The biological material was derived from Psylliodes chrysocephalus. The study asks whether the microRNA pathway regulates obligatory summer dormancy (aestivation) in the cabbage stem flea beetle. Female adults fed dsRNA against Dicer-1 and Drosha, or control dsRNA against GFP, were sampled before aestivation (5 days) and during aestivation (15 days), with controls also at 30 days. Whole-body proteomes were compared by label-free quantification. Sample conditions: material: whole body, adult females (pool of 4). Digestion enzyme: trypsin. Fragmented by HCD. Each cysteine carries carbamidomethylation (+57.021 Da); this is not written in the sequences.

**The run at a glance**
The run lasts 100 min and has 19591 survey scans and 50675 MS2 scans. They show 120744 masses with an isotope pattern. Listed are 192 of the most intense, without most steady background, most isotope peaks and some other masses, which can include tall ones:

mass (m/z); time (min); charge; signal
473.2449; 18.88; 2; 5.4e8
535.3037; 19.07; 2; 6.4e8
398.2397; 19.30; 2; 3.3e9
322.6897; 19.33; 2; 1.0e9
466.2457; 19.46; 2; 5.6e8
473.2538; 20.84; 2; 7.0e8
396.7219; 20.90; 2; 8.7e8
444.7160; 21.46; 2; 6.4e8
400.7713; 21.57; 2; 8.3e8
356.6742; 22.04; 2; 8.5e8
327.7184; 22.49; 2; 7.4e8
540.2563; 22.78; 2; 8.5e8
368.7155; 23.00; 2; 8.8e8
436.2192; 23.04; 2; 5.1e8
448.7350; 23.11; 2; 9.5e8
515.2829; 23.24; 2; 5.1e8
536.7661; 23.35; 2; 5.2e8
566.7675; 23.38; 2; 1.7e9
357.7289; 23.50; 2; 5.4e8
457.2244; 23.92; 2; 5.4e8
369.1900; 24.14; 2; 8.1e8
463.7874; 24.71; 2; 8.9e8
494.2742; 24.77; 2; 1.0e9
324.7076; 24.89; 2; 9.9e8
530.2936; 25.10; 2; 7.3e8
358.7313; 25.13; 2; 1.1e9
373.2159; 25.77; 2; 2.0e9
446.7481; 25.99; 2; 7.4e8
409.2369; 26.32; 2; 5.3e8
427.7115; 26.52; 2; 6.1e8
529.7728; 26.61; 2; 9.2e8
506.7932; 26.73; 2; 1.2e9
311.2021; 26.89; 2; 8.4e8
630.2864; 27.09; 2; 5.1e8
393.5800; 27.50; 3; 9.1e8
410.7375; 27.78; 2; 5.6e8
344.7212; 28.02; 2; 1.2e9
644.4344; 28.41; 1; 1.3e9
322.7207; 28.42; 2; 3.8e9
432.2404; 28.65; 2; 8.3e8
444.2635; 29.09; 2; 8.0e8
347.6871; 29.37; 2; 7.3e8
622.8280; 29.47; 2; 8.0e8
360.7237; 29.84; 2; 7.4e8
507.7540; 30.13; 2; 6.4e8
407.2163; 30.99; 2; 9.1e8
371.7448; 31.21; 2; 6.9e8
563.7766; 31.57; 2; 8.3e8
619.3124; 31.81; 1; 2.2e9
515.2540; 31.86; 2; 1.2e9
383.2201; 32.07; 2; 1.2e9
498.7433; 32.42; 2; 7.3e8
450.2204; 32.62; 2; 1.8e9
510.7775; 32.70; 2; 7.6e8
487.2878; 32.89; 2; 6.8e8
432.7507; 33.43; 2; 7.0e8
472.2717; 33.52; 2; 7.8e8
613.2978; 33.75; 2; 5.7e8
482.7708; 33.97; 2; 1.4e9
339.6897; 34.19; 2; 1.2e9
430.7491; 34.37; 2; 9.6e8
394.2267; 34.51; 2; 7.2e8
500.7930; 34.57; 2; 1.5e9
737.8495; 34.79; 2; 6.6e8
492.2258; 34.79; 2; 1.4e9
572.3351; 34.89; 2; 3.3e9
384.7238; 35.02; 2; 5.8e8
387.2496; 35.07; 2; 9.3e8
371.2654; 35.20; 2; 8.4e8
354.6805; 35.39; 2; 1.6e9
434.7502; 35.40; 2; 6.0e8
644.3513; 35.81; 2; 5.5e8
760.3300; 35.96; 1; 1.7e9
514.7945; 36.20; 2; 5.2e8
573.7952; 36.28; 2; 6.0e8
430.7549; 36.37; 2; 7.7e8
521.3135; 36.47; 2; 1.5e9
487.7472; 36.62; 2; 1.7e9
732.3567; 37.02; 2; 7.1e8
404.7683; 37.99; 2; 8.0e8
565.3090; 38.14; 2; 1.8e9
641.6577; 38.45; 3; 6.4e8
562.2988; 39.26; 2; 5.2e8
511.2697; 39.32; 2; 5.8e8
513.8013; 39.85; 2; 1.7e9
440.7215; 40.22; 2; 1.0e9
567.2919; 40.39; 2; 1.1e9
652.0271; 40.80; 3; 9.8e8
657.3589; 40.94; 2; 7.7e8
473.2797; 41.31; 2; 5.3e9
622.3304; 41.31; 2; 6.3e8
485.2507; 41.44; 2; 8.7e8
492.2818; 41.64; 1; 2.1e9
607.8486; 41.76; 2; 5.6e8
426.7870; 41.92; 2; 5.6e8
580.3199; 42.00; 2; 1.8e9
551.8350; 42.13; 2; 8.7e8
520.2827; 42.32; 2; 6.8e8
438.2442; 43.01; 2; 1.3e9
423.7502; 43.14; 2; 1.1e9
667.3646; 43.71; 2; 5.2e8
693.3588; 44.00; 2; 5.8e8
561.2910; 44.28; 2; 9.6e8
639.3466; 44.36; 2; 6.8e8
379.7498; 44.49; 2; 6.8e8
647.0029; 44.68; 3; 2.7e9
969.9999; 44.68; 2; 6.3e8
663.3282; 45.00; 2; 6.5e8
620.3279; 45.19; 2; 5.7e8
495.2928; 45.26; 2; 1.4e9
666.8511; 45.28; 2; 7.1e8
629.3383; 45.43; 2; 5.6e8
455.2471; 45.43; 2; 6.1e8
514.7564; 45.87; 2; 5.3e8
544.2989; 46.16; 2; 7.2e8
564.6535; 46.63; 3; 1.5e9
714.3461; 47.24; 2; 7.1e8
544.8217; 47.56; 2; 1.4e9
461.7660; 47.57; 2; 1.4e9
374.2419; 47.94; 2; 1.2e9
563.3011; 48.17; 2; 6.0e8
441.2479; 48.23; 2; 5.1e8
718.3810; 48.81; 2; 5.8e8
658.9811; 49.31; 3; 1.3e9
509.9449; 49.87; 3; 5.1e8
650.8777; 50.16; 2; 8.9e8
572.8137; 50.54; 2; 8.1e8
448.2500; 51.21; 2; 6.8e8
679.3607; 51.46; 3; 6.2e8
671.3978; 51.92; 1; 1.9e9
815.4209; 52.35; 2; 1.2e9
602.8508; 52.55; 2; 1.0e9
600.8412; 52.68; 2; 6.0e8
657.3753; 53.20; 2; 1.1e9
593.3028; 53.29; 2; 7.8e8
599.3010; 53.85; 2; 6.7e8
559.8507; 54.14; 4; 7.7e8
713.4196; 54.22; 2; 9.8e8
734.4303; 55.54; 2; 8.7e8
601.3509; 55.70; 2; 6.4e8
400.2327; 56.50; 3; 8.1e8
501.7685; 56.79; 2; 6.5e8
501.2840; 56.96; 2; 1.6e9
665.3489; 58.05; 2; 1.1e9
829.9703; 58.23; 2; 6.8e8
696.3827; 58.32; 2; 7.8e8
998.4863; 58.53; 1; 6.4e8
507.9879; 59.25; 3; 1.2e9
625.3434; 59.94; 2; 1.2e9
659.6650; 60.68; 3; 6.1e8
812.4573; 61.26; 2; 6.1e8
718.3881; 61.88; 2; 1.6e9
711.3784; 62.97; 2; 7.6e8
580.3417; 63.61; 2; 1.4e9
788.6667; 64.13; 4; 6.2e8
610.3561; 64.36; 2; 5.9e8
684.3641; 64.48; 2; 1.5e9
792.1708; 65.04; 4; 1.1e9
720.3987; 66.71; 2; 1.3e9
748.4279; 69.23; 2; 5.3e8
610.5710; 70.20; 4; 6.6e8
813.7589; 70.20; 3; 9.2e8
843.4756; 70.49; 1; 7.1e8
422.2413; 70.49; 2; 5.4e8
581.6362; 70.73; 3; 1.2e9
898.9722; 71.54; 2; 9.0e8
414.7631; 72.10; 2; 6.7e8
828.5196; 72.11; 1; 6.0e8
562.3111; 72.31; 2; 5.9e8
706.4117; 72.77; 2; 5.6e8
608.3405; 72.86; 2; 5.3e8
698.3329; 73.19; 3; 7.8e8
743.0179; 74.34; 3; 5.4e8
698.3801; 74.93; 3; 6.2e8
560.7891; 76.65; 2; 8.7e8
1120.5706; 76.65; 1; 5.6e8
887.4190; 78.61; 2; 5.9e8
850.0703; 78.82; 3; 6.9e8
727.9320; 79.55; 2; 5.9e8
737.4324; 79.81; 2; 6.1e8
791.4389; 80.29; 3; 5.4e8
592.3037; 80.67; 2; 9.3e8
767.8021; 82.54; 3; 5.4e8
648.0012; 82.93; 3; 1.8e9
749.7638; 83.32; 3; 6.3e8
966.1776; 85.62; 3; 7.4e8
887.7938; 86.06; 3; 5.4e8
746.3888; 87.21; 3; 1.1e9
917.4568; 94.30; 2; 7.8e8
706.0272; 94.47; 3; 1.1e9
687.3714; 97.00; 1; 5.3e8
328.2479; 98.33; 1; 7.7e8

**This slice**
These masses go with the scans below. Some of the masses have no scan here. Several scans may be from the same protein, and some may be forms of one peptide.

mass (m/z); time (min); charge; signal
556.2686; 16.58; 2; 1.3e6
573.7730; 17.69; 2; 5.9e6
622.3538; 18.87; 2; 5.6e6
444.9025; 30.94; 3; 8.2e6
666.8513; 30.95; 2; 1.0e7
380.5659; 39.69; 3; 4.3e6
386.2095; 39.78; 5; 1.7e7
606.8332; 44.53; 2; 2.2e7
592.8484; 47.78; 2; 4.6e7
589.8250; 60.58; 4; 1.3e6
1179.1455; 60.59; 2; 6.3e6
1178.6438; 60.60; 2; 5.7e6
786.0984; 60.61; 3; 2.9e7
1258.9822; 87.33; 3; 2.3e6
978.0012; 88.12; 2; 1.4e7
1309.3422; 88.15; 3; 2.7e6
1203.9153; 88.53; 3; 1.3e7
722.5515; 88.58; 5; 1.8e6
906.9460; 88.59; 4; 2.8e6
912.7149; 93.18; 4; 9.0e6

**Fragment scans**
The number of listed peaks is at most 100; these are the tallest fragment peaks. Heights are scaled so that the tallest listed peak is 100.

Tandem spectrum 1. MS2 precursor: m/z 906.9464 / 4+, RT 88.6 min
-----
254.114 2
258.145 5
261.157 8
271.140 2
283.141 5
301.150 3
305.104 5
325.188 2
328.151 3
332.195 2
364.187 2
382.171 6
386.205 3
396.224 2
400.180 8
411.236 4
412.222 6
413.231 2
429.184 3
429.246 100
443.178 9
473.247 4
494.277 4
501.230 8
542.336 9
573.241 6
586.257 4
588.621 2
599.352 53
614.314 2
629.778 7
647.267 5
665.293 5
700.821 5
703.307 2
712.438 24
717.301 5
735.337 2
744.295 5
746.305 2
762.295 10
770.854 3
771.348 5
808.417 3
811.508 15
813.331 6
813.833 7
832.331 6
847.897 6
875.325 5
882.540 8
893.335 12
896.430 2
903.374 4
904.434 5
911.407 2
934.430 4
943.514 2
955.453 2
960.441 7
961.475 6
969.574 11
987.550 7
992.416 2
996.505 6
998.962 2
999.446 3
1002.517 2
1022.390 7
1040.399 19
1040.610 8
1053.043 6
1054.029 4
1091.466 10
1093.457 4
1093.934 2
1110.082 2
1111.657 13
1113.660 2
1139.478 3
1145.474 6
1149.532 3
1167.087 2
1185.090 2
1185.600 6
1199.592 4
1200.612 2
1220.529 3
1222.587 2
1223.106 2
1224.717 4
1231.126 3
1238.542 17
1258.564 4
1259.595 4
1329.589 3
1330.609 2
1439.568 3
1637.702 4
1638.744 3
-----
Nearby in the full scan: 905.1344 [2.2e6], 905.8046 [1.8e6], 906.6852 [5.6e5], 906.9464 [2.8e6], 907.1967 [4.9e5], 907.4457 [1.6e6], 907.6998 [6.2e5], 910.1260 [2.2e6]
Sequence: VVPTEDGFDMFPSSQWM[Oxidation]DANQLAASAVLGIPANK with an M+2 precursor (fair); else VVPTEDGFDMFPSSQWM[Oxidation]DAN[Deamidated]QLAASAVLGIPANK with an M+1 precursor (speculative)
From: Indole-3-acetaldehyde oxidase (PSYICH_LOCUS2280, A0A9P0CKE7)
Labelled peaks (first sequence):
  429.246 y4
  599.352 y6
  712.438 y7
  1238.542 b11
  811.508 y8
  1111.657 y12
  969.574 y10
  1091.466 b10
  542.336 y5
  443.178 int(PTED)
  882.540 y9
  1040.610 y11
  261.157 y2
  960.441 b9
  412.222 y4-NH3
  647.267 int(PTEDGF)
  258.145 int(SAV)
  283.141 int(PAN)
  411.236 y4-H2O
  1224.717 y13
  1637.702 b15
  301.150 int(AASA)
  1220.529 b11-H2O
  328.151 int(PTE)
  332.195 y3
  396.224 int(IPAN)

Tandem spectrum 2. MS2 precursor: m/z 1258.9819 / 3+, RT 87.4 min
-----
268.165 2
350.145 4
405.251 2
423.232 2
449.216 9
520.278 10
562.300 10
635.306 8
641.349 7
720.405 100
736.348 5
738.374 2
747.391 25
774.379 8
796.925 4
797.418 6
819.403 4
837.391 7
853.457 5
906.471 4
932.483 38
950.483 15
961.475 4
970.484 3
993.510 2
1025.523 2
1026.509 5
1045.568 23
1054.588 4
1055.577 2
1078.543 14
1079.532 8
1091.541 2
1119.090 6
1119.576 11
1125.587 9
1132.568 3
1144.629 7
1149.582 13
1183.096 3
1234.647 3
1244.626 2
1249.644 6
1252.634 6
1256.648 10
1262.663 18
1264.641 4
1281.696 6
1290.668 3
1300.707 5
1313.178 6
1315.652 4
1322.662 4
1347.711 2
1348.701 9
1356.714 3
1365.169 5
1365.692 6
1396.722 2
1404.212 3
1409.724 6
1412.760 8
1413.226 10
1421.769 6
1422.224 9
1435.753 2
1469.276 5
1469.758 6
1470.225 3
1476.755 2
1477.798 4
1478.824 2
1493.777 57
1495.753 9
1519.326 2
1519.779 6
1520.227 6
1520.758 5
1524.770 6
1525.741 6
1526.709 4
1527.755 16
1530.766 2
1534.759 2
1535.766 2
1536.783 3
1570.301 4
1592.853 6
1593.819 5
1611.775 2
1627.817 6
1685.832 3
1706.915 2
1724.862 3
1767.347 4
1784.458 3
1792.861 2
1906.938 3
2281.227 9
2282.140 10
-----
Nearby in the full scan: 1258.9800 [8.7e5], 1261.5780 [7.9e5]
Sequence: KLYDDTTLQAIFDSLNTELVPDHVLPDPSITFR with an M+1 precursor (firm)
From: Indole-3-acetaldehyde oxidase (PSYICH_LOCUS2280, A0A9P0CKE7)
Labelled peaks:
  720.405 y6
  1493.777 y13
  932.483 y8
  747.391 y13 2+
  1045.568 y9
  1262.663 b11
  1527.755 b27 2+
  950.483 b8
  1078.543 b9
  1149.582 b10
  1413.226 b25-NH3 2+
  562.300 int(PDHVL)
  520.278 b4
  1256.648 y22 2+
  1125.587 y20 2+
  1348.701 y24 2+
  449.216 int(VPDH)
  635.306 b5
  837.391 b7
  1144.629 y10
  641.349 y11 2+
  1524.770 b13
  1519.779 y27 2+
  1592.853 y14
  1252.634 precursor-H2O 3+
  1281.696 y11
  1627.817 y29 2+
  1409.724 b12
  1313.178 y23 2+
  1365.169 b24 2+
  736.348 b6
  1469.276 y26 2+
  1026.509 b18-NH3 2+
  853.457 y15 2+
  350.145 int(PDH)
  961.475 b17-H2O 2+
  1570.301 y28 2+
  796.925 y14 2+
  1315.652 b23 2+
  819.403 b7-H2O
  1183.096 y21 2+
  1404.212 y25-NH3 2+
  1724.862 b15
  1132.568 b10-NH3
  970.484 b17 2+
  1611.775 b14
  405.251 b3
  1025.523 y18 2+
  423.232 y3
  1476.755 y13-NH3
  1091.541 b19 2+
  1396.722 y12
  738.374 y13-H2O 2+

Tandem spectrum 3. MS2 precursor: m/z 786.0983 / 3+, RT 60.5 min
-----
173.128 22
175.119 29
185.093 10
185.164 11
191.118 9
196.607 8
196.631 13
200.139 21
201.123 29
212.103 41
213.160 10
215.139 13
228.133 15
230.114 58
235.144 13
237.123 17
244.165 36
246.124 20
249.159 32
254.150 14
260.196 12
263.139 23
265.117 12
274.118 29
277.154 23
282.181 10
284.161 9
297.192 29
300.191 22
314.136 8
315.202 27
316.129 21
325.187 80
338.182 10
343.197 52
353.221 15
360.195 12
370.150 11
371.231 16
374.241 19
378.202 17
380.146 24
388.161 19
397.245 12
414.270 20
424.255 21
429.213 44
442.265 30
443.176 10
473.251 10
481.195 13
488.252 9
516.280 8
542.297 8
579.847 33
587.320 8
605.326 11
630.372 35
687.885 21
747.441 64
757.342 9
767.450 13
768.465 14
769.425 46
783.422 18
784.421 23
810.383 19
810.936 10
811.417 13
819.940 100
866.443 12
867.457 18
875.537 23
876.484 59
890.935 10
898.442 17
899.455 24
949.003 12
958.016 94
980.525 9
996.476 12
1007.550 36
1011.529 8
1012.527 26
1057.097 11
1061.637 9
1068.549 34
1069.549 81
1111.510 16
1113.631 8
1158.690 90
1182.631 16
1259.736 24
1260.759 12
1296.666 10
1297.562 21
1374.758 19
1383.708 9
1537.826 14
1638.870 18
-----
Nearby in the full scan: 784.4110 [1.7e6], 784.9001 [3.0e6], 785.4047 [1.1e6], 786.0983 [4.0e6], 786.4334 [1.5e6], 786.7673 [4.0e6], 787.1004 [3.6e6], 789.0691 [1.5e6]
Sequence: AASLVYITYDTPSVKPYINIK (firm)
From: Indole-3-acetaldehyde oxidase (PSYICH_LOCUS2280, A0A9P0CKE7)
Labelled peaks:
  819.940 y14 2+
  958.016 y16 2+
  1158.690 y10
  325.187 b4-H2O
  747.441 y6
  876.484 y15 2+
  230.114 b3
  343.197 b4
  212.103 b3-H2O
  1007.550 y17 2+
  244.165 y4 2+
  630.372 y11 2+
  579.847 y10 2+
  249.159 int(YI-CO)
  442.265 b5
  201.123 int(SL)
  315.202 a4
  1259.736 y11
  380.146 int(TYD)
  263.139 int(VY)
  875.537 y7
  277.154 int(YI)
  300.191 int(SLV)
  173.128 int(SL-CO)
  687.885 y12 2+
  424.255 b5-H2O
  200.139 int(IN-CO)
  414.270 a5
  1374.758 y12
  374.241 y3
  1638.870 y14
  378.202 int(YIT)
  237.123 int(TY-CO)
  371.231 int(ASLV)
  228.133 int(IN)
  1537.826 y13
  481.195 int(TYDT)
  235.144 int(VY-CO)
  215.139 int(IT)
  265.117 int(TY)
  949.003 y16-H2O 2+
  360.195 int(YIT-H2O)
  260.196 y2
  185.164 int(LV-CO)
  605.326 b6
  810.936 y14-H2O 2+
  213.160 int(LV)
  185.093 int(PS)
  282.181 int(SLV-H2O)
  1061.637 y9
  284.161 int(PSV)
  488.252 int(PYIN)
  314.136 int(DTP)
  587.320 b6-H2O
Probably co-isolated: WSNIGLDGQFIYR/2 at m/z 784.90, with y1 175.119, b2 274.118, y2 338.182, b3 388.161, y7 898.442, y8 1011.529, y9 1068.549

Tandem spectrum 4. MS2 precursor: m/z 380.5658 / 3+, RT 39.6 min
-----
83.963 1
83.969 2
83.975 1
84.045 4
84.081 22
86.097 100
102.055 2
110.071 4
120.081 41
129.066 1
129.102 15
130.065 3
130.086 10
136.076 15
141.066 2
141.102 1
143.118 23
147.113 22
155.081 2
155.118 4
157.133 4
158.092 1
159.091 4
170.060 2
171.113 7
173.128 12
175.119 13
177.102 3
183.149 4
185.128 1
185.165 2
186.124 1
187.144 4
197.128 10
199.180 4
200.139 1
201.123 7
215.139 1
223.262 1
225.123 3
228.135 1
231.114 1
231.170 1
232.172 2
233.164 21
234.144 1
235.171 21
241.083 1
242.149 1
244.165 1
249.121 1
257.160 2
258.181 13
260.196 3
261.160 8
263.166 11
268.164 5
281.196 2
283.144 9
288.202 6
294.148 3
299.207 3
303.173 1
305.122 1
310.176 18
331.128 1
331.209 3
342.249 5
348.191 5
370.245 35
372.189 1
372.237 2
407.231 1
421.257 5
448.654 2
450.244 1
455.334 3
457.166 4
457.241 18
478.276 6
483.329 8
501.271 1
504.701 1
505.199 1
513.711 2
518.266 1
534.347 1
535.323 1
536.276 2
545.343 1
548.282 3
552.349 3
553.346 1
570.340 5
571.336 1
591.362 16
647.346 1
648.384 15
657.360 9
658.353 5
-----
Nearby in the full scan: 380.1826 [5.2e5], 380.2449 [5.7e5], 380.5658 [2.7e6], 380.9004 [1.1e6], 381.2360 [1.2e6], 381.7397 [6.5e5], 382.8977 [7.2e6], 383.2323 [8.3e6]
Sequence: KGIAISLFYK (good)
From: Indole-3-acetaldehyde oxidase (PSYICH_LOCUS2280, A0A9P0CKE7)
Labelled peaks:
  86.097 Imm-L/I
  120.081 Imm-F
  370.245 b4
  143.118 int(GI-CO)
  147.113 y1
  84.081 Imm-K-NH3
  233.164 b5-H2O 2+
  457.241 y3
  310.176 y2
  129.102 y1-H2O
  136.076 Imm-Y
  173.128 int(IS-CO)
  130.086 y1-NH3
  657.360 y5
  261.160 int(LF)
  483.329 b5
  171.113 int(GI)
  201.123 int(IS)
  570.340 precursor 2+
  348.191 int(SLF)
  342.249 a4
  157.133 int(IA-CO)
  552.349 b6-H2O
  299.207 b3
  455.334 a5
  281.196 b3-H2O
  141.102 b3-H2O 2+
  242.149 int(GIA)
  185.128 int(IA)
  186.124 b2

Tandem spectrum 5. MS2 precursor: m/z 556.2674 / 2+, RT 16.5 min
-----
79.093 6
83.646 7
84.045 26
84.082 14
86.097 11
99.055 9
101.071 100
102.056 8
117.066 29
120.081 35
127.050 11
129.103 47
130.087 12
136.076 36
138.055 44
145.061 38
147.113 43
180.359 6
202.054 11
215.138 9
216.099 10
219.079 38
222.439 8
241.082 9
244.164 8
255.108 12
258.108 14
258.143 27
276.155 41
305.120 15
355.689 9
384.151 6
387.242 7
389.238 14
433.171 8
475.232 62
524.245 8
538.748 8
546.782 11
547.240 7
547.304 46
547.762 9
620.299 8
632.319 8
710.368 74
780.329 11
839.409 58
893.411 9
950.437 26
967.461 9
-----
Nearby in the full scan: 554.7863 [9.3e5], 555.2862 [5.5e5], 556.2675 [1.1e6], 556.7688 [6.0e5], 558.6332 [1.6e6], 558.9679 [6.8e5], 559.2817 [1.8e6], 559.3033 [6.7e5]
Sequence: GSQEYGTIEK (firm)
From: Indole-3-acetaldehyde oxidase (PSYICH_LOCUS2280, A0A9P0CKE7)
Labelled peaks:
  101.071 Imm-Q
  710.368 y6
  475.232 y8-H2O 2+
  839.409 y7
  129.103 y1-H2O
  547.304 y5
  147.113 y1
  276.155 y2
  145.061 b2
  136.076 Imm-Y
  117.066 a2
  258.143 y2-H2O
  84.045 Imm-E-H2O
  950.437 y8-NH3
  258.108 int(QE)
  389.238 y3
  84.082 Imm-K-NH3
  255.108 b3-H2O
  130.087 y1-NH3
  127.050 b2-H2O
  86.097 Imm-L/I
  216.099 int(SQ)
  215.138 int(TI)
  967.461 y8
  355.689 y6 2+
  102.056 Imm-E
  384.151 b4-H2O

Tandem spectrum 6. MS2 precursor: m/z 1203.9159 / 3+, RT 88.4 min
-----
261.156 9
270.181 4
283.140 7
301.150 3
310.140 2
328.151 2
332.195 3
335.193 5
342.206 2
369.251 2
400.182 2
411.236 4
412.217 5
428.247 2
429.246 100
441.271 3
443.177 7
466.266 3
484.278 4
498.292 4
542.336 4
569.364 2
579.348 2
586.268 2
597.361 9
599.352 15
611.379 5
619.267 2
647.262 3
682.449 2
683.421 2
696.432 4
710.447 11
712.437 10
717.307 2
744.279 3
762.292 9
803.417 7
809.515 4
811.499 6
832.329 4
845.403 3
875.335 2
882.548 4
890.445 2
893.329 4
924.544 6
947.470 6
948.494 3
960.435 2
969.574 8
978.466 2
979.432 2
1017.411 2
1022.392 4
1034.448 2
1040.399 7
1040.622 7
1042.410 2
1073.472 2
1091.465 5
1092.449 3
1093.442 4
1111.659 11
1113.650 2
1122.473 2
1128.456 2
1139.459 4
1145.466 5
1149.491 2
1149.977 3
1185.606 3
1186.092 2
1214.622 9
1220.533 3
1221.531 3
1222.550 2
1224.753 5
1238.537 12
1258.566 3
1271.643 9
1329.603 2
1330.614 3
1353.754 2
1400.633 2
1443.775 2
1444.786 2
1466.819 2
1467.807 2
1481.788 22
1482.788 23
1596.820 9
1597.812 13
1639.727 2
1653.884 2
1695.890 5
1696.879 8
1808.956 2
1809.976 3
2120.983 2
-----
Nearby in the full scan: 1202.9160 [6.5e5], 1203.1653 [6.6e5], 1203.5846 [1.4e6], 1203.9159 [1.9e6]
Sequence: VVPTEDGFDMFPSSQWMDAN[Deamidated]QLAASAVLGIPANK with an M+2 precursor (tentative); else VVPTEDGFDMFPSSQWMDANQ[Deamidated]LAASAVLGIPANK with an M+2 precursor (speculative); else VVPTEDGFDMFPSSQWMDANQLAASAVLGIPANK with an M+3 precursor (speculative)
From: Indole-3-acetaldehyde oxidase (PSYICH_LOCUS2280, A0A9P0CKE7)
Labelled peaks (first sequence):
  429.246 y4
  599.352 y6
  1238.537 b11
  1111.659 y12
  712.437 y7
  261.156 y2
  969.574 y10
  1040.622 y11
  283.140 int(PAN)
  443.177 int(PTED)
  811.499 y8
  412.217 y4-NH3
  1224.753 y13
  1091.465 b10
  270.181 int(VLG)
  882.548 y9
  411.236 y4-H2O
  542.336 y5
  1185.606 y23 2+
  1221.531 b11-H2O M+1
  332.195 y3
  301.150 int(AASA)
  845.403 b8
  1220.533 b11-H2O
  960.435 b9
  328.151 int(PTE)
  310.140 int(PTE-H2O)
  1073.472 b10-H2O
  1467.807 y15
  1653.884 y17
  400.182 int(PSSQ)
  717.307 int(PSSQWM)

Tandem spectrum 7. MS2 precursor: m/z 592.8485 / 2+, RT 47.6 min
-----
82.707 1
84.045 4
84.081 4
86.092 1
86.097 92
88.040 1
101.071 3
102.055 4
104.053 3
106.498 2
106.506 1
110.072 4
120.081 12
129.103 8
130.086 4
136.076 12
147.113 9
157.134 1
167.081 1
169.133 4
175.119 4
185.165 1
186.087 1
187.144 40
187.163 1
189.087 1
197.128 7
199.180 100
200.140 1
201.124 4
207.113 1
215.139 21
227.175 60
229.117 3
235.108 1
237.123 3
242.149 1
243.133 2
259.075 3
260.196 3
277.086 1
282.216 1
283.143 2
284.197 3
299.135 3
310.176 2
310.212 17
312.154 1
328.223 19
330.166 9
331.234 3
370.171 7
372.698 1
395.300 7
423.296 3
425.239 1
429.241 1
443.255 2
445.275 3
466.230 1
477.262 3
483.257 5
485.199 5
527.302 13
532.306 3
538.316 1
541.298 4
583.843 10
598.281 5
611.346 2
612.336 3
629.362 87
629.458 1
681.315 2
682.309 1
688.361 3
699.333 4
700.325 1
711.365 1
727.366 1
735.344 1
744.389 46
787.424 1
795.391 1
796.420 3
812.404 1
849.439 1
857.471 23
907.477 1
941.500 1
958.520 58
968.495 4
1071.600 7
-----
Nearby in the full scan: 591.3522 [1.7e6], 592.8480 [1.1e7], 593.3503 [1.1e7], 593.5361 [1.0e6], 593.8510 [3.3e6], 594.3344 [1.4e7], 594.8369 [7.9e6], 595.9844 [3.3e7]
Sequence: ILTIDPSNALK (firm)
From: Indole-3-acetaldehyde oxidase (PSYICH_LOCUS2280, A0A9P0CKE7)
Labelled peaks:
  199.180 a2
  86.097 Imm-L/I
  629.362 y6
  227.175 b2
  958.520 y9
  744.389 y7
  187.144 int(LT-CO)
  857.471 y8
  215.139 int(LT)
  328.223 b3
  310.212 b3-H2O
  527.302 y10-H2O 2+
  583.843 precursor-H2O 2+
  330.166 int(TID)
  147.113 y1
  129.103 y1-H2O
  1071.600 y10
  197.128 int(LT-H2O)
  370.171 int(PSNA)
  483.257 int(PSNAL)
  130.086 y1-NH3
  84.081 Imm-K-NH3
  201.124 int(ID-CO)
  229.117 int(ID)
  299.135 int(PSN)
  423.296 b4-H2O
  445.275 y4
  532.306 y5
  260.196 y2
  331.234 y3
  612.336 y6-NH3
  611.346 y6-H2O
  727.366 y7-NH3
  941.500 y9-NH3
  312.154 int(TID-H2O)
  372.698 y7 2+
  88.040 Imm-D
  186.087 int(NA)
  429.241 y8 2+

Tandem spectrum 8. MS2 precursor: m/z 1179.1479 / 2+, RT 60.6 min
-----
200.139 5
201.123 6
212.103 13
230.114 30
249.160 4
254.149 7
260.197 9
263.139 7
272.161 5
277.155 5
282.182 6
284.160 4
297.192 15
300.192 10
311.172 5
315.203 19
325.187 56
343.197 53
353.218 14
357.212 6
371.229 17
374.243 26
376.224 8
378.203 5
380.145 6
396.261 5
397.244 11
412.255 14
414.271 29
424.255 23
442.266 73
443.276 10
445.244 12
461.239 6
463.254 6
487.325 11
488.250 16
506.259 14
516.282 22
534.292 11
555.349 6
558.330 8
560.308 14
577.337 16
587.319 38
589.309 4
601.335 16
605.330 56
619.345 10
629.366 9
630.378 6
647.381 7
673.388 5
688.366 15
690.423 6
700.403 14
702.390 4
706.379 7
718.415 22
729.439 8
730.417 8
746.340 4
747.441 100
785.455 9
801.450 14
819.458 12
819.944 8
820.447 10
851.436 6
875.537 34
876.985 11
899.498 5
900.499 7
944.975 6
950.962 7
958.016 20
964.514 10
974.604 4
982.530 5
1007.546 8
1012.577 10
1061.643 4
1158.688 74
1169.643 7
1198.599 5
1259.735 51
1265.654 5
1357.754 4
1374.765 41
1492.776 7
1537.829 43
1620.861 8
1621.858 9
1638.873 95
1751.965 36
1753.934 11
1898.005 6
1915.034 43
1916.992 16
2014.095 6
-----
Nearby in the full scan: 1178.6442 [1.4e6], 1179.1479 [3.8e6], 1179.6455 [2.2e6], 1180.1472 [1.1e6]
Sequence: AASLVYITYDTPSVKPYINIK with an M+1 precursor (firm)
From: Indole-3-acetaldehyde oxidase (PSYICH_LOCUS2280, A0A9P0CKE7)
Labelled peaks:
  747.441 y6
  1638.873 y14
  1158.688 y10
  442.266 b5
  605.330 b6
  325.187 b4-H2O
  343.197 b4
  1259.735 y11
  1537.829 y13
  1915.034 y16
  1374.765 y12
  587.319 b6-H2O
  1751.965 y15
  875.537 y7
  230.114 b3
  414.271 a5
  374.243 y3
  424.255 b5-H2O
  718.415 b7
  958.016 y16 2+
  315.203 a4
  371.229 int(ASLV)
  488.250 int(PYIN)
  577.337 a6
  601.335 int(PYINI)
  700.403 b7-H2O
  412.255 int(PSVK)
  801.450 b8-H2O
  212.103 b3-H2O
  819.458 b8
  487.325 y4
  820.447 y14 2+ M+1
  300.192 int(SLV)
  964.514 b9-H2O
  260.197 y2
  1621.858 y14-NH3
  819.944 y14 2+
  1007.546 y17 2+
  376.224 int(LVY)
  1620.861 y14-H2O
  730.417 y6-NH3
  1169.643 precursor-H2O 2+
  263.139 int(VY)
  254.149 int(ASL-H2O)
  463.254 int(SLVY)
  201.123 int(SL)
  282.182 int(SLV-H2O)
  2014.095 y17
  690.423 a7
  630.378 y11 2+
  357.212 y3-NH3
  380.145 int(TYD)
  1898.005 y16-NH3
  1198.599 b11
  277.155 int(YI)
  982.530 b9
  272.161 int(ASL)
  378.203 int(YIT)
  249.160 int(YI-CO)
  1061.643 y9
  1357.754 y12-NH3
  974.604 y8
  284.160 int(PSV)

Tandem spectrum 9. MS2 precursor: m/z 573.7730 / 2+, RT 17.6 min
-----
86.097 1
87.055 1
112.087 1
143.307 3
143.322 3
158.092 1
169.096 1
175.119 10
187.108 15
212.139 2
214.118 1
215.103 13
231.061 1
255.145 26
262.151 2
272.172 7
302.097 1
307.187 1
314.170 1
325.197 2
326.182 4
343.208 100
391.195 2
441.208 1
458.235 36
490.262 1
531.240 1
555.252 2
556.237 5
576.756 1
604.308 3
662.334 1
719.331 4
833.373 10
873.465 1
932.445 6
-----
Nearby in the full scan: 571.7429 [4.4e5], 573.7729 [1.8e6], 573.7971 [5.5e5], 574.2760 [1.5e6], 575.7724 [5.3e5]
Sequence: DVVNDNVESR (firm)
From: Indole-3-acetaldehyde oxidase (PSYICH_LOCUS2280, A0A9P0CKE7)
Labelled peaks:
  187.108 a2
  215.103 b2
  833.373 y7
  175.119 y1
  932.445 y8
  719.331 y6
  604.308 y5
  262.151 y2
  391.195 y3
  314.170 b3
  158.092 y1-NH3
  87.055 Imm-N
  112.087 Imm-R-NH3
  490.262 y4

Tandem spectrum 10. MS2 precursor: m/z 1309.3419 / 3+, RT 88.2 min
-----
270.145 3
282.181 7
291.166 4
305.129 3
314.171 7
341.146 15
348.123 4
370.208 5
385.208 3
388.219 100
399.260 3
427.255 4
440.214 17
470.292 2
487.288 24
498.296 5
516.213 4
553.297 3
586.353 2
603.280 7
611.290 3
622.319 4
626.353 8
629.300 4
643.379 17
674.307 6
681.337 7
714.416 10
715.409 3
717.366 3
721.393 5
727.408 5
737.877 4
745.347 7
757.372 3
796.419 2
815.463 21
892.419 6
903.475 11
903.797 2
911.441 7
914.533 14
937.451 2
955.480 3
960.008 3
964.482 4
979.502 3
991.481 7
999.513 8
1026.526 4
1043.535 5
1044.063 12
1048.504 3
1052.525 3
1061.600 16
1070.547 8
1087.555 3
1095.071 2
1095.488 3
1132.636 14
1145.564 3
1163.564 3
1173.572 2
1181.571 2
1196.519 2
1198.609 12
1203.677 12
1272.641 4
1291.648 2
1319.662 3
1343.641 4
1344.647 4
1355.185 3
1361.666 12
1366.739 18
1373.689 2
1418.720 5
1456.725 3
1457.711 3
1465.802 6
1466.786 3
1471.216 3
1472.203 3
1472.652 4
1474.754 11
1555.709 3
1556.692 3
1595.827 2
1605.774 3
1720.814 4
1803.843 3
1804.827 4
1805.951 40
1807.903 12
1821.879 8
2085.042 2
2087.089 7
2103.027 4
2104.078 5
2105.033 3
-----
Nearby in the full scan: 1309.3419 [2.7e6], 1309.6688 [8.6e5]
Sequence: LEALAQTSGQAQYIM[Oxidation]DTPALPNEVYAAFVTAGVVPGSK with an M+2 precursor (fair); else LEALAQTSGQAQYIMDTP[Oxidation]ALPNEVYAAFVTAGVVPGSK with an M+2 precursor (speculative)
From: Indole-3-acetaldehyde oxidase (PSYICH_LOCUS2280, A0A9P0CKE7)
Labelled peaks (first sequence):
  388.219 y4
  1805.951 y18
  487.288 y5
  815.463 y9
  1366.739 y14
  643.379 y7
  440.214 int(PNEV)
  1061.600 y11
  341.146 int(PNE)
  1132.636 y12
  914.533 y10
  1203.677 y13
  1361.666 b13
  1198.609 b12
  1044.063 y21 2+
  903.475 y18 2+
  1474.754 b14
  714.416 y8
  1070.547 b11
  999.513 b10
  626.353 b6
  314.171 b3
  282.181 int(PAL)
  603.280 int(PNEVY)
  1465.802 y15
  1418.720 y27-H2O 2+
  370.208 y4-H2O
  498.296 b5
  1344.647 b13-NH3
  622.319 int(PALPNE)
  427.255 b4
  291.166 y3
  270.145 int(TPA)
  960.008 y19 2+
  399.260 a4
  385.208 int(EALA)
  1355.185 y26-NH3 2+
  586.353 y6
  796.419 b8-H2O
  1181.571 b12-NH3

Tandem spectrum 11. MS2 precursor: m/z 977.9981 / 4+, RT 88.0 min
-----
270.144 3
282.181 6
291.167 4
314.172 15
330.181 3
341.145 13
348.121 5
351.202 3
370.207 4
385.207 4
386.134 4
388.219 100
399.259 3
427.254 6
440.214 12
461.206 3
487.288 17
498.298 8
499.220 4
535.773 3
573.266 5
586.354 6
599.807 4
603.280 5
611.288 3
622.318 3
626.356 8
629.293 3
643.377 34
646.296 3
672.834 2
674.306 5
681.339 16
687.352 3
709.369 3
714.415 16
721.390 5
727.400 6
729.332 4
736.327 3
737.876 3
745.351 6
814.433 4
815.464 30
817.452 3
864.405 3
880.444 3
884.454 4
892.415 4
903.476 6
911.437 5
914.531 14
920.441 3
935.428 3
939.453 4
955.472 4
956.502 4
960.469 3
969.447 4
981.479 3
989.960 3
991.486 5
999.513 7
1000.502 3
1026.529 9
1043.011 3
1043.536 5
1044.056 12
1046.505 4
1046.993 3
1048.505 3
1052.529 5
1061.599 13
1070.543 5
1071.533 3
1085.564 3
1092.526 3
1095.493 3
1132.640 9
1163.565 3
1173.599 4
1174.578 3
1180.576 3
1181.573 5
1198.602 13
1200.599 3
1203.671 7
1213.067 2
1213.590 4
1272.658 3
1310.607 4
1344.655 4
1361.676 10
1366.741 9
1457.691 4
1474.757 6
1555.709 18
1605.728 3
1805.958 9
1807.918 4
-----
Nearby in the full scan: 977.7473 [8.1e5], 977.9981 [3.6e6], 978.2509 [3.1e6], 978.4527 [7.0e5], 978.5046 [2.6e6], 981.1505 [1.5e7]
Sequence: LEALAQTSGQAQYIMDTPALPNEVYAAFVTAGVVPGSK with an M+1 precursor (firm)
From: Indole-3-acetaldehyde oxidase (PSYICH_LOCUS2280, A0A9P0CKE7)
Labelled peaks:
  388.219 y4
  643.377 y7
  815.464 y9
  487.288 y5
  714.415 y8
  314.172 b3
  914.531 y10
  1198.602 b12
  341.145 int(PNE)
  1061.599 y11
  440.214 int(PNEV)
  1044.056 y21 2+
  1361.676 b13
  1366.741 y14
  1132.640 y12
  1805.958 y18
  626.356 b6
  498.298 b5
  999.513 b10
  1203.671 y13
  427.254 b4
  1474.757 b14
  903.476 y18 2+
  727.400 b7
  282.181 int(PAL)
  586.354 y6
  348.121 int(MDT)
  1070.543 b11
  1052.529 b11-H2O
  1181.573 b12-NH3
  603.280 int(PNEVY)
  370.207 y4-H2O
  1344.655 b13-NH3
  291.167 y3
  814.433 b8
  385.207 int(EALA)
  622.318 int(PALPNE)
  399.259 a4
  270.144 int(TPA)
  461.206 int(IMDT)

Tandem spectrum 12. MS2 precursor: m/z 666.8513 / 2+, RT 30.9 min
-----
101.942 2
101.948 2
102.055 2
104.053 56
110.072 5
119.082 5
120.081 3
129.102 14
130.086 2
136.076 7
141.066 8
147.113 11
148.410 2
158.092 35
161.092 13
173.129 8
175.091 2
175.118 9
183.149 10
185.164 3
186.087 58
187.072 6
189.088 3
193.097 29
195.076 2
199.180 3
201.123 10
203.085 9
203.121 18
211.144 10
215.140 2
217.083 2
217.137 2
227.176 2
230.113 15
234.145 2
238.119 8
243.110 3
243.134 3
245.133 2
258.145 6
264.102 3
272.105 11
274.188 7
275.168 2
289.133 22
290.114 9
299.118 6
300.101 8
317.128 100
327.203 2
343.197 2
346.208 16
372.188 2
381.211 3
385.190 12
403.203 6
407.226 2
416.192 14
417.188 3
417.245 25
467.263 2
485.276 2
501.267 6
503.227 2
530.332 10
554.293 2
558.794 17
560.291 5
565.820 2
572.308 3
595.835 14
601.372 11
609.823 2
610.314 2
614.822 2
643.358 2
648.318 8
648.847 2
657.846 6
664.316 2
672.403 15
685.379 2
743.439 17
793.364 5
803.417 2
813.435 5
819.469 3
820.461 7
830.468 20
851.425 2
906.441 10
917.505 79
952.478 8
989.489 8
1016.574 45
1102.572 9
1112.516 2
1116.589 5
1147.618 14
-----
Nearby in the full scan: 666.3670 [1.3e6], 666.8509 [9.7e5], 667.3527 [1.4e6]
Sequence: NAMVSSAAALAAQK (firm)
From: Indole-3-acetaldehyde oxidase (PSYICH_LOCUS2280, A0A9P0CKE7)
Labelled peaks:
  317.128 b3
  917.505 y10
  186.087 b2
  104.053 Imm-M
  1016.574 y11
  158.092 a2
  417.245 y4
  289.133 a3
  830.468 y9
  743.439 y8
  346.208 y3
  230.113 int(SAA)
  672.403 y7
  1147.618 y12
  129.102 y1-H2O
  416.192 b4
  601.372 y6
  147.113 y1
  530.332 y5
  203.085 int(AM)
  300.101 b3-NH3
  258.145 y2-NH3
  657.846 precursor-H2O 2+
  299.118 b3-H2O
  609.823 y13 2+
  175.091 int(AM-CO)
  130.086 y1-NH3
  503.227 b5
  327.203 int(AAAL)
  275.168 y2
  407.226 y9-NH3 2+

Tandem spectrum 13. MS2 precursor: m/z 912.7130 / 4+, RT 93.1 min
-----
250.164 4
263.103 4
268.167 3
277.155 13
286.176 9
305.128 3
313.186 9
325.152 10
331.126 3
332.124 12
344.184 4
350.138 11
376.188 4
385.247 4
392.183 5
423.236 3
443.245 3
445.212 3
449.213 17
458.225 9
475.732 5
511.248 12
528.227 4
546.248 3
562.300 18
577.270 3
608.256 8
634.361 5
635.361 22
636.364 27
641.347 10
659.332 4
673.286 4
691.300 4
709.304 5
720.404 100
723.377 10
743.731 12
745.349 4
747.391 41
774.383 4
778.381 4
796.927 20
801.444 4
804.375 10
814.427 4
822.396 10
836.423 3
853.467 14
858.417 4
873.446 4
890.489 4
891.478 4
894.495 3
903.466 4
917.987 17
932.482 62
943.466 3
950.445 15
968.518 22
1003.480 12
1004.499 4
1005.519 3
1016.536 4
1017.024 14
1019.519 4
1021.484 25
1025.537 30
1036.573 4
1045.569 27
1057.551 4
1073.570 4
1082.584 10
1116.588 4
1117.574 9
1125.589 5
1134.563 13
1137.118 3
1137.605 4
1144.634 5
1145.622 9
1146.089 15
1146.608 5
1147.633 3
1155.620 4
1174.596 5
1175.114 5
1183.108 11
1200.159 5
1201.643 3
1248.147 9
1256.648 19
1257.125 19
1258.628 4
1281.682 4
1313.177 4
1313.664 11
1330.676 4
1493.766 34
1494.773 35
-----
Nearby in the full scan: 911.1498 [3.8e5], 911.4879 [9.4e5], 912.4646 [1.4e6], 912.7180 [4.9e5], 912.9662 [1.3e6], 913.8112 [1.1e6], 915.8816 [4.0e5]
Sequence: LYDDTTLQAIFDSLNTELVPDHVLPDPSITFR with an M+2 precursor (firm)
From: Indole-3-acetaldehyde oxidase (PSYICH_LOCUS2280, A0A9P0CKE7)
Labelled peaks:
  720.404 y6
  932.482 y8
  747.391 y13 2+
  1494.773 y13 M+1
  1493.766 y13
  1025.537 y18 2+
  1045.569 y9
  1021.484 b9
  968.518 y17 2+
  796.927 y14 2+
  1256.648 y22 2+
  562.300 int(PDHVL)
  917.987 y16 2+
  449.213 int(VPDH)
  950.445 b8
  853.467 y15 2+
  1017.024 y18-NH3 2+
  1134.563 b10
  277.155 b2
  1003.480 b9-H2O
  1183.108 y21 2+
  804.375 b7-H2O
  822.396 b7
  641.347 y11 2+
  458.225 y8-NH3 2+
  313.186 int(LQA)
  608.256 b5
  1144.634 y10
  1174.596 y21-NH3 2+
  709.304 b6
  392.183 b3
  1125.589 y20 2+
  263.103 int(FD)
  1116.588 y20-H2O 2+
  1073.570 y19-NH3 2+
  691.300 b6-H2O
  1281.682 y11
  1016.536 y18-H2O 2+
  376.188 int(IFD)
  1313.177 y23 2+
  344.184 int(TEL)
  423.236 y3

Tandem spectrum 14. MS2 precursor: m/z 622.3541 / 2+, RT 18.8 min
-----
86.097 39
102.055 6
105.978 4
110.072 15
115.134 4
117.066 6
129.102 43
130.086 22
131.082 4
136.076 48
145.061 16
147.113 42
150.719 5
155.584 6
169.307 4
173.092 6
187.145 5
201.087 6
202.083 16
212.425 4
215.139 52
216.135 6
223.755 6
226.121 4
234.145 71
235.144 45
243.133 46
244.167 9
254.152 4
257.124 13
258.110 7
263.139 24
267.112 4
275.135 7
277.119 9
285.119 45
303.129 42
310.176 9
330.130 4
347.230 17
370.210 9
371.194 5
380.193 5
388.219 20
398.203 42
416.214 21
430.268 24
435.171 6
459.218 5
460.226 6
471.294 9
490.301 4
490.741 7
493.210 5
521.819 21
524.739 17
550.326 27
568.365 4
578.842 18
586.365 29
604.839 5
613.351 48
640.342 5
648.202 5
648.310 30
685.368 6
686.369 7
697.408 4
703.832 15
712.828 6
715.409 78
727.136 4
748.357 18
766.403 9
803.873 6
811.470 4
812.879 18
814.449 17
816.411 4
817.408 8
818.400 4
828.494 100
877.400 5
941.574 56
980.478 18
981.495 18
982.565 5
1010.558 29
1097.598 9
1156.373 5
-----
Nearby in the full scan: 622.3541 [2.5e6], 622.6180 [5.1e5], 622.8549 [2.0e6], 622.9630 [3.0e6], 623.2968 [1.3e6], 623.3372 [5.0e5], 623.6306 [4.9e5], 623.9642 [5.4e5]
Sequence: SGGTLLERPVSK (firm)
From: Indole-3-acetaldehyde oxidase (PSYICH_LOCUS2280, A0A9P0CKE7)
Labelled peaks:
  828.494 y7
  715.409 y6
  234.145 y2
  941.574 y8
  215.139 int(TL)
  613.351 precursor-H2O 2+
  243.133 int(LE)
  285.119 b4-H2O
  129.102 y1-H2O
  303.129 b4
  147.113 y1
  398.203 b5-H2O
  86.097 Imm-L/I
  586.365 y5
  1010.558 b10
  550.326 y10 2+
  430.268 y4
  130.086 y1-NH3
  521.819 y9 2+
  416.214 b5
  388.219 a5
  578.842 y11 2+
  814.449 b8
  202.083 b3
  145.061 b2
  1097.598 b11
  471.294 y8 2+
  275.135 a4
  102.055 Imm-E
  117.066 a2
  216.135 y2-H2O
  187.145 int(TL-CO)
  982.565 a10
  640.342 b7-H2O
  811.470 y7-NH3
  697.408 y6-H2O
  568.365 y5-H2O

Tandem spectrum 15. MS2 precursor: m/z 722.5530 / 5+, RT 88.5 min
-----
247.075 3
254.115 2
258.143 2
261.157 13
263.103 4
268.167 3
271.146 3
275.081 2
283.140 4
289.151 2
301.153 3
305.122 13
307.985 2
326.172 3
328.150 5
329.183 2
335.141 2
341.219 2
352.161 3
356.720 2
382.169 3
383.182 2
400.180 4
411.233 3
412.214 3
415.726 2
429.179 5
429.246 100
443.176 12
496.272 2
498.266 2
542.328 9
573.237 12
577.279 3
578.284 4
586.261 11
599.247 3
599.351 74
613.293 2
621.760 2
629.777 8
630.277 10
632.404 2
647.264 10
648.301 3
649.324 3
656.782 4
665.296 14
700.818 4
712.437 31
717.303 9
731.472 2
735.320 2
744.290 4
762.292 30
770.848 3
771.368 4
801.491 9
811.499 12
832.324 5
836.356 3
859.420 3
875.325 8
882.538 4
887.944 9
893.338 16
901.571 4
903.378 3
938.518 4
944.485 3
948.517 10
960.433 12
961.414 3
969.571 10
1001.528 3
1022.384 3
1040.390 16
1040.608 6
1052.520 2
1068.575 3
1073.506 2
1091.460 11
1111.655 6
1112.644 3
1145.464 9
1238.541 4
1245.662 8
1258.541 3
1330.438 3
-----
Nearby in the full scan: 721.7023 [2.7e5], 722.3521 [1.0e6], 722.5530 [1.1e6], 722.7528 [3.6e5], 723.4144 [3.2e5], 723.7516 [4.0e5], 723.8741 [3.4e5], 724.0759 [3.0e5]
Sequence: VVPTEDGFDMFPSSQWMDANQLAASAVLGIPANK with an M+2 precursor (good)
From: Indole-3-acetaldehyde oxidase (PSYICH_LOCUS2280, A0A9P0CKE7)
Labelled peaks:
  429.246 y4
  599.351 y6
  712.437 y7
  261.157 y2
  811.499 y8
  443.176 int(PTED)
  960.433 b9
  586.261 int(PSSQW)
  1091.460 b10
  969.571 y10
  647.264 int(PTEDGF)
  717.303 int(PSSQWM)
  542.328 y5
  1111.655 y12
  1040.608 y11
  328.150 int(PTE)
  400.180 int(PSSQ)
  1238.541 b11
  882.538 y9
  283.140 int(PAN)
  263.103 int(FD)
  411.233 y4-H2O
  247.075 int(DM)
  268.167 int(GIP)
  412.214 y4-NH3
  258.143 int(SAV)
  329.183 int(ASAV)
  341.219 int(AVLG)
  356.720 y7 2+

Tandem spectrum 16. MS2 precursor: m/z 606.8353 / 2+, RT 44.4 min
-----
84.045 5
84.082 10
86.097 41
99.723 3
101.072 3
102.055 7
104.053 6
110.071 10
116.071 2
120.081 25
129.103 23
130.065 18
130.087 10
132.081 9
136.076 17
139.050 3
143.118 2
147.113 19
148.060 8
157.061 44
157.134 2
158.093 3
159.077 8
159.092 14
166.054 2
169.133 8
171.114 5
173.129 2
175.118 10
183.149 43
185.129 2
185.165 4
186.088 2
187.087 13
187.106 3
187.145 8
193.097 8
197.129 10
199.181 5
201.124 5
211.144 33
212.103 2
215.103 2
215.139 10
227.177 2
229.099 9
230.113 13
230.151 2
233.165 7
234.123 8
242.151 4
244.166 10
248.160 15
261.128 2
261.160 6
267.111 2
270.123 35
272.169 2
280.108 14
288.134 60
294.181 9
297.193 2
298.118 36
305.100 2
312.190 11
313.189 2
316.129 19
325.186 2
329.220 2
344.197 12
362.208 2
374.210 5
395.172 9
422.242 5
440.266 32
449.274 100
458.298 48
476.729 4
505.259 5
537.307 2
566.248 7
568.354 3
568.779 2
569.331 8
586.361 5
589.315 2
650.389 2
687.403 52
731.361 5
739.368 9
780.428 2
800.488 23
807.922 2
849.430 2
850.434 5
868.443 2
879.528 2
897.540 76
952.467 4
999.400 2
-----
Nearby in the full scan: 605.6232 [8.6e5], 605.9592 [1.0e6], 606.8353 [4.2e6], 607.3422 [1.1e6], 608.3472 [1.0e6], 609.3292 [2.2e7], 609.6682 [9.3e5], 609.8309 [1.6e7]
Sequence: EWPLTQPITK (firm)
From: Indole-3-acetaldehyde oxidase (PSYICH_LOCUS2280, A0A9P0CKE7)
Labelled peaks:
  449.274 y8 2+
  897.540 y8
  288.134 a2
  687.403 y6
  458.298 y4
  183.149 int(PL-CO)
  86.097 Imm-L/I
  298.118 b2-H2O
  211.144 int(PL)
  440.266 y8-H2O 2+
  129.103 y1-H2O
  800.488 y7
  147.113 y1
  316.129 b2
  248.160 y2
  159.092 Imm-W
  230.113 int(TQ)
  312.190 int(PLT)
  197.129 int(LT-H2O)
  130.087 y1-NH3
  215.139 int(LT)
  84.082 Imm-K-NH3
  395.172 b3-H2O
  294.181 int(PLT-H2O)
  569.331 y5-NH3
  187.145 int(LT-CO)
  102.055 a1
  586.361 y5
  84.045 Imm-E-H2O
  101.072 Imm-Q
  650.389 int(PLTQPI)
  230.151 y2-H2O
  212.103 int(TQ-H2O)
  879.528 y8-H2O

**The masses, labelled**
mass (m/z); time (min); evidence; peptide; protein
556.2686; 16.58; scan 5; GSQEYGTIEK; Indole-3-acetaldehyde oxidase (A0A9P0CKE7)
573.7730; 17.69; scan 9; DVVNDNVESR; Indole-3-acetaldehyde oxidase (A0A9P0CKE7)
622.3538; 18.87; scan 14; SGGTLLERPVSK; Indole-3-acetaldehyde oxidase (A0A9P0CKE7)
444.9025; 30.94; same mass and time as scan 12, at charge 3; NAMVSSAAALAAQK; Indole-3-acetaldehyde oxidase (A0A9P0CKE7)
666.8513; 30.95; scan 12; NAMVSSAAALAAQK; Indole-3-acetaldehyde oxidase (A0A9P0CKE7)
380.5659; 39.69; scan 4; KGIAISLFYK; Indole-3-acetaldehyde oxidase (A0A9P0CKE7)
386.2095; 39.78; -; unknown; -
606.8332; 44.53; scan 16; EWPLTQPITK; Indole-3-acetaldehyde oxidase (A0A9P0CKE7)
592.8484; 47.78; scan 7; ILTIDPSNALK; Indole-3-acetaldehyde oxidase (A0A9P0CKE7)
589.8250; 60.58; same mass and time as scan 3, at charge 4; AASLVYITYDTPSVKPYINIK; Indole-3-acetaldehyde oxidase (A0A9P0CKE7)
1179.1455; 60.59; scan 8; AASLVYITYDTPSVKPYINIK with an M+1 precursor; Indole-3-acetaldehyde oxidase (A0A9P0CKE7)
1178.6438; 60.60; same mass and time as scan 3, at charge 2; AASLVYITYDTPSVKPYINIK; Indole-3-acetaldehyde oxidase (A0A9P0CKE7)
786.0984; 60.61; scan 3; AASLVYITYDTPSVKPYINIK; Indole-3-acetaldehyde oxidase (A0A9P0CKE7)
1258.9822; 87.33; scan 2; KLYDDTTLQAIFDSLNTELVPDHVLPDPSITFR with an M+1 precursor; Indole-3-acetaldehyde oxidase (A0A9P0CKE7)
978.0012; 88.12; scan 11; LEALAQTSGQAQYIMDTPALPNEVYAAFVTAGVVPGSK with an M+1 precursor; Indole-3-acetaldehyde oxidase (A0A9P0CKE7)
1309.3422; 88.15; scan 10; LEALAQTSGQAQYIM[Oxidation]DTPALPNEVYAAFVTAGVVPGSK with an M+2 precursor (site uncertain); Indole-3-acetaldehyde oxidase (A0A9P0CKE7)
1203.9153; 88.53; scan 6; VVPTEDGFDMFPSSQWMDAN[Deamidated]QLAASAVLGIPANK with an M+2 precursor (uncertain); Indole-3-acetaldehyde oxidase (A0A9P0CKE7)
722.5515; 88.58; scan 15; VVPTEDGFDMFPSSQWMDANQLAASAVLGIPANK with an M+2 precursor; Indole-3-acetaldehyde oxidase (A0A9P0CKE7)
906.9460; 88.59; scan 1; VVPTEDGFDMFPSSQWM[Oxidation]DANQLAASAVLGIPANK with an M+2 precursor (uncertain); Indole-3-acetaldehyde oxidase (A0A9P0CKE7)
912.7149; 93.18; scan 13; LYDDTTLQAIFDSLNTELVPDHVLPDPSITFR with an M+2 precursor; Indole-3-acetaldehyde oxidase (A0A9P0CKE7)

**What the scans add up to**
- Scans 1, 2, 3, 4, 5, 6, 7, 8, 9, 10, 11, 12, 13, 14, 15 and 16: 12 peptides of Indole-3-acetaldehyde oxidase (PSYICH_LOCUS2280, A0A9P0CKE7). These scans cover residues 439-481, 498-578, 638-668, 709-742 and 761-774 of its 1249 residues.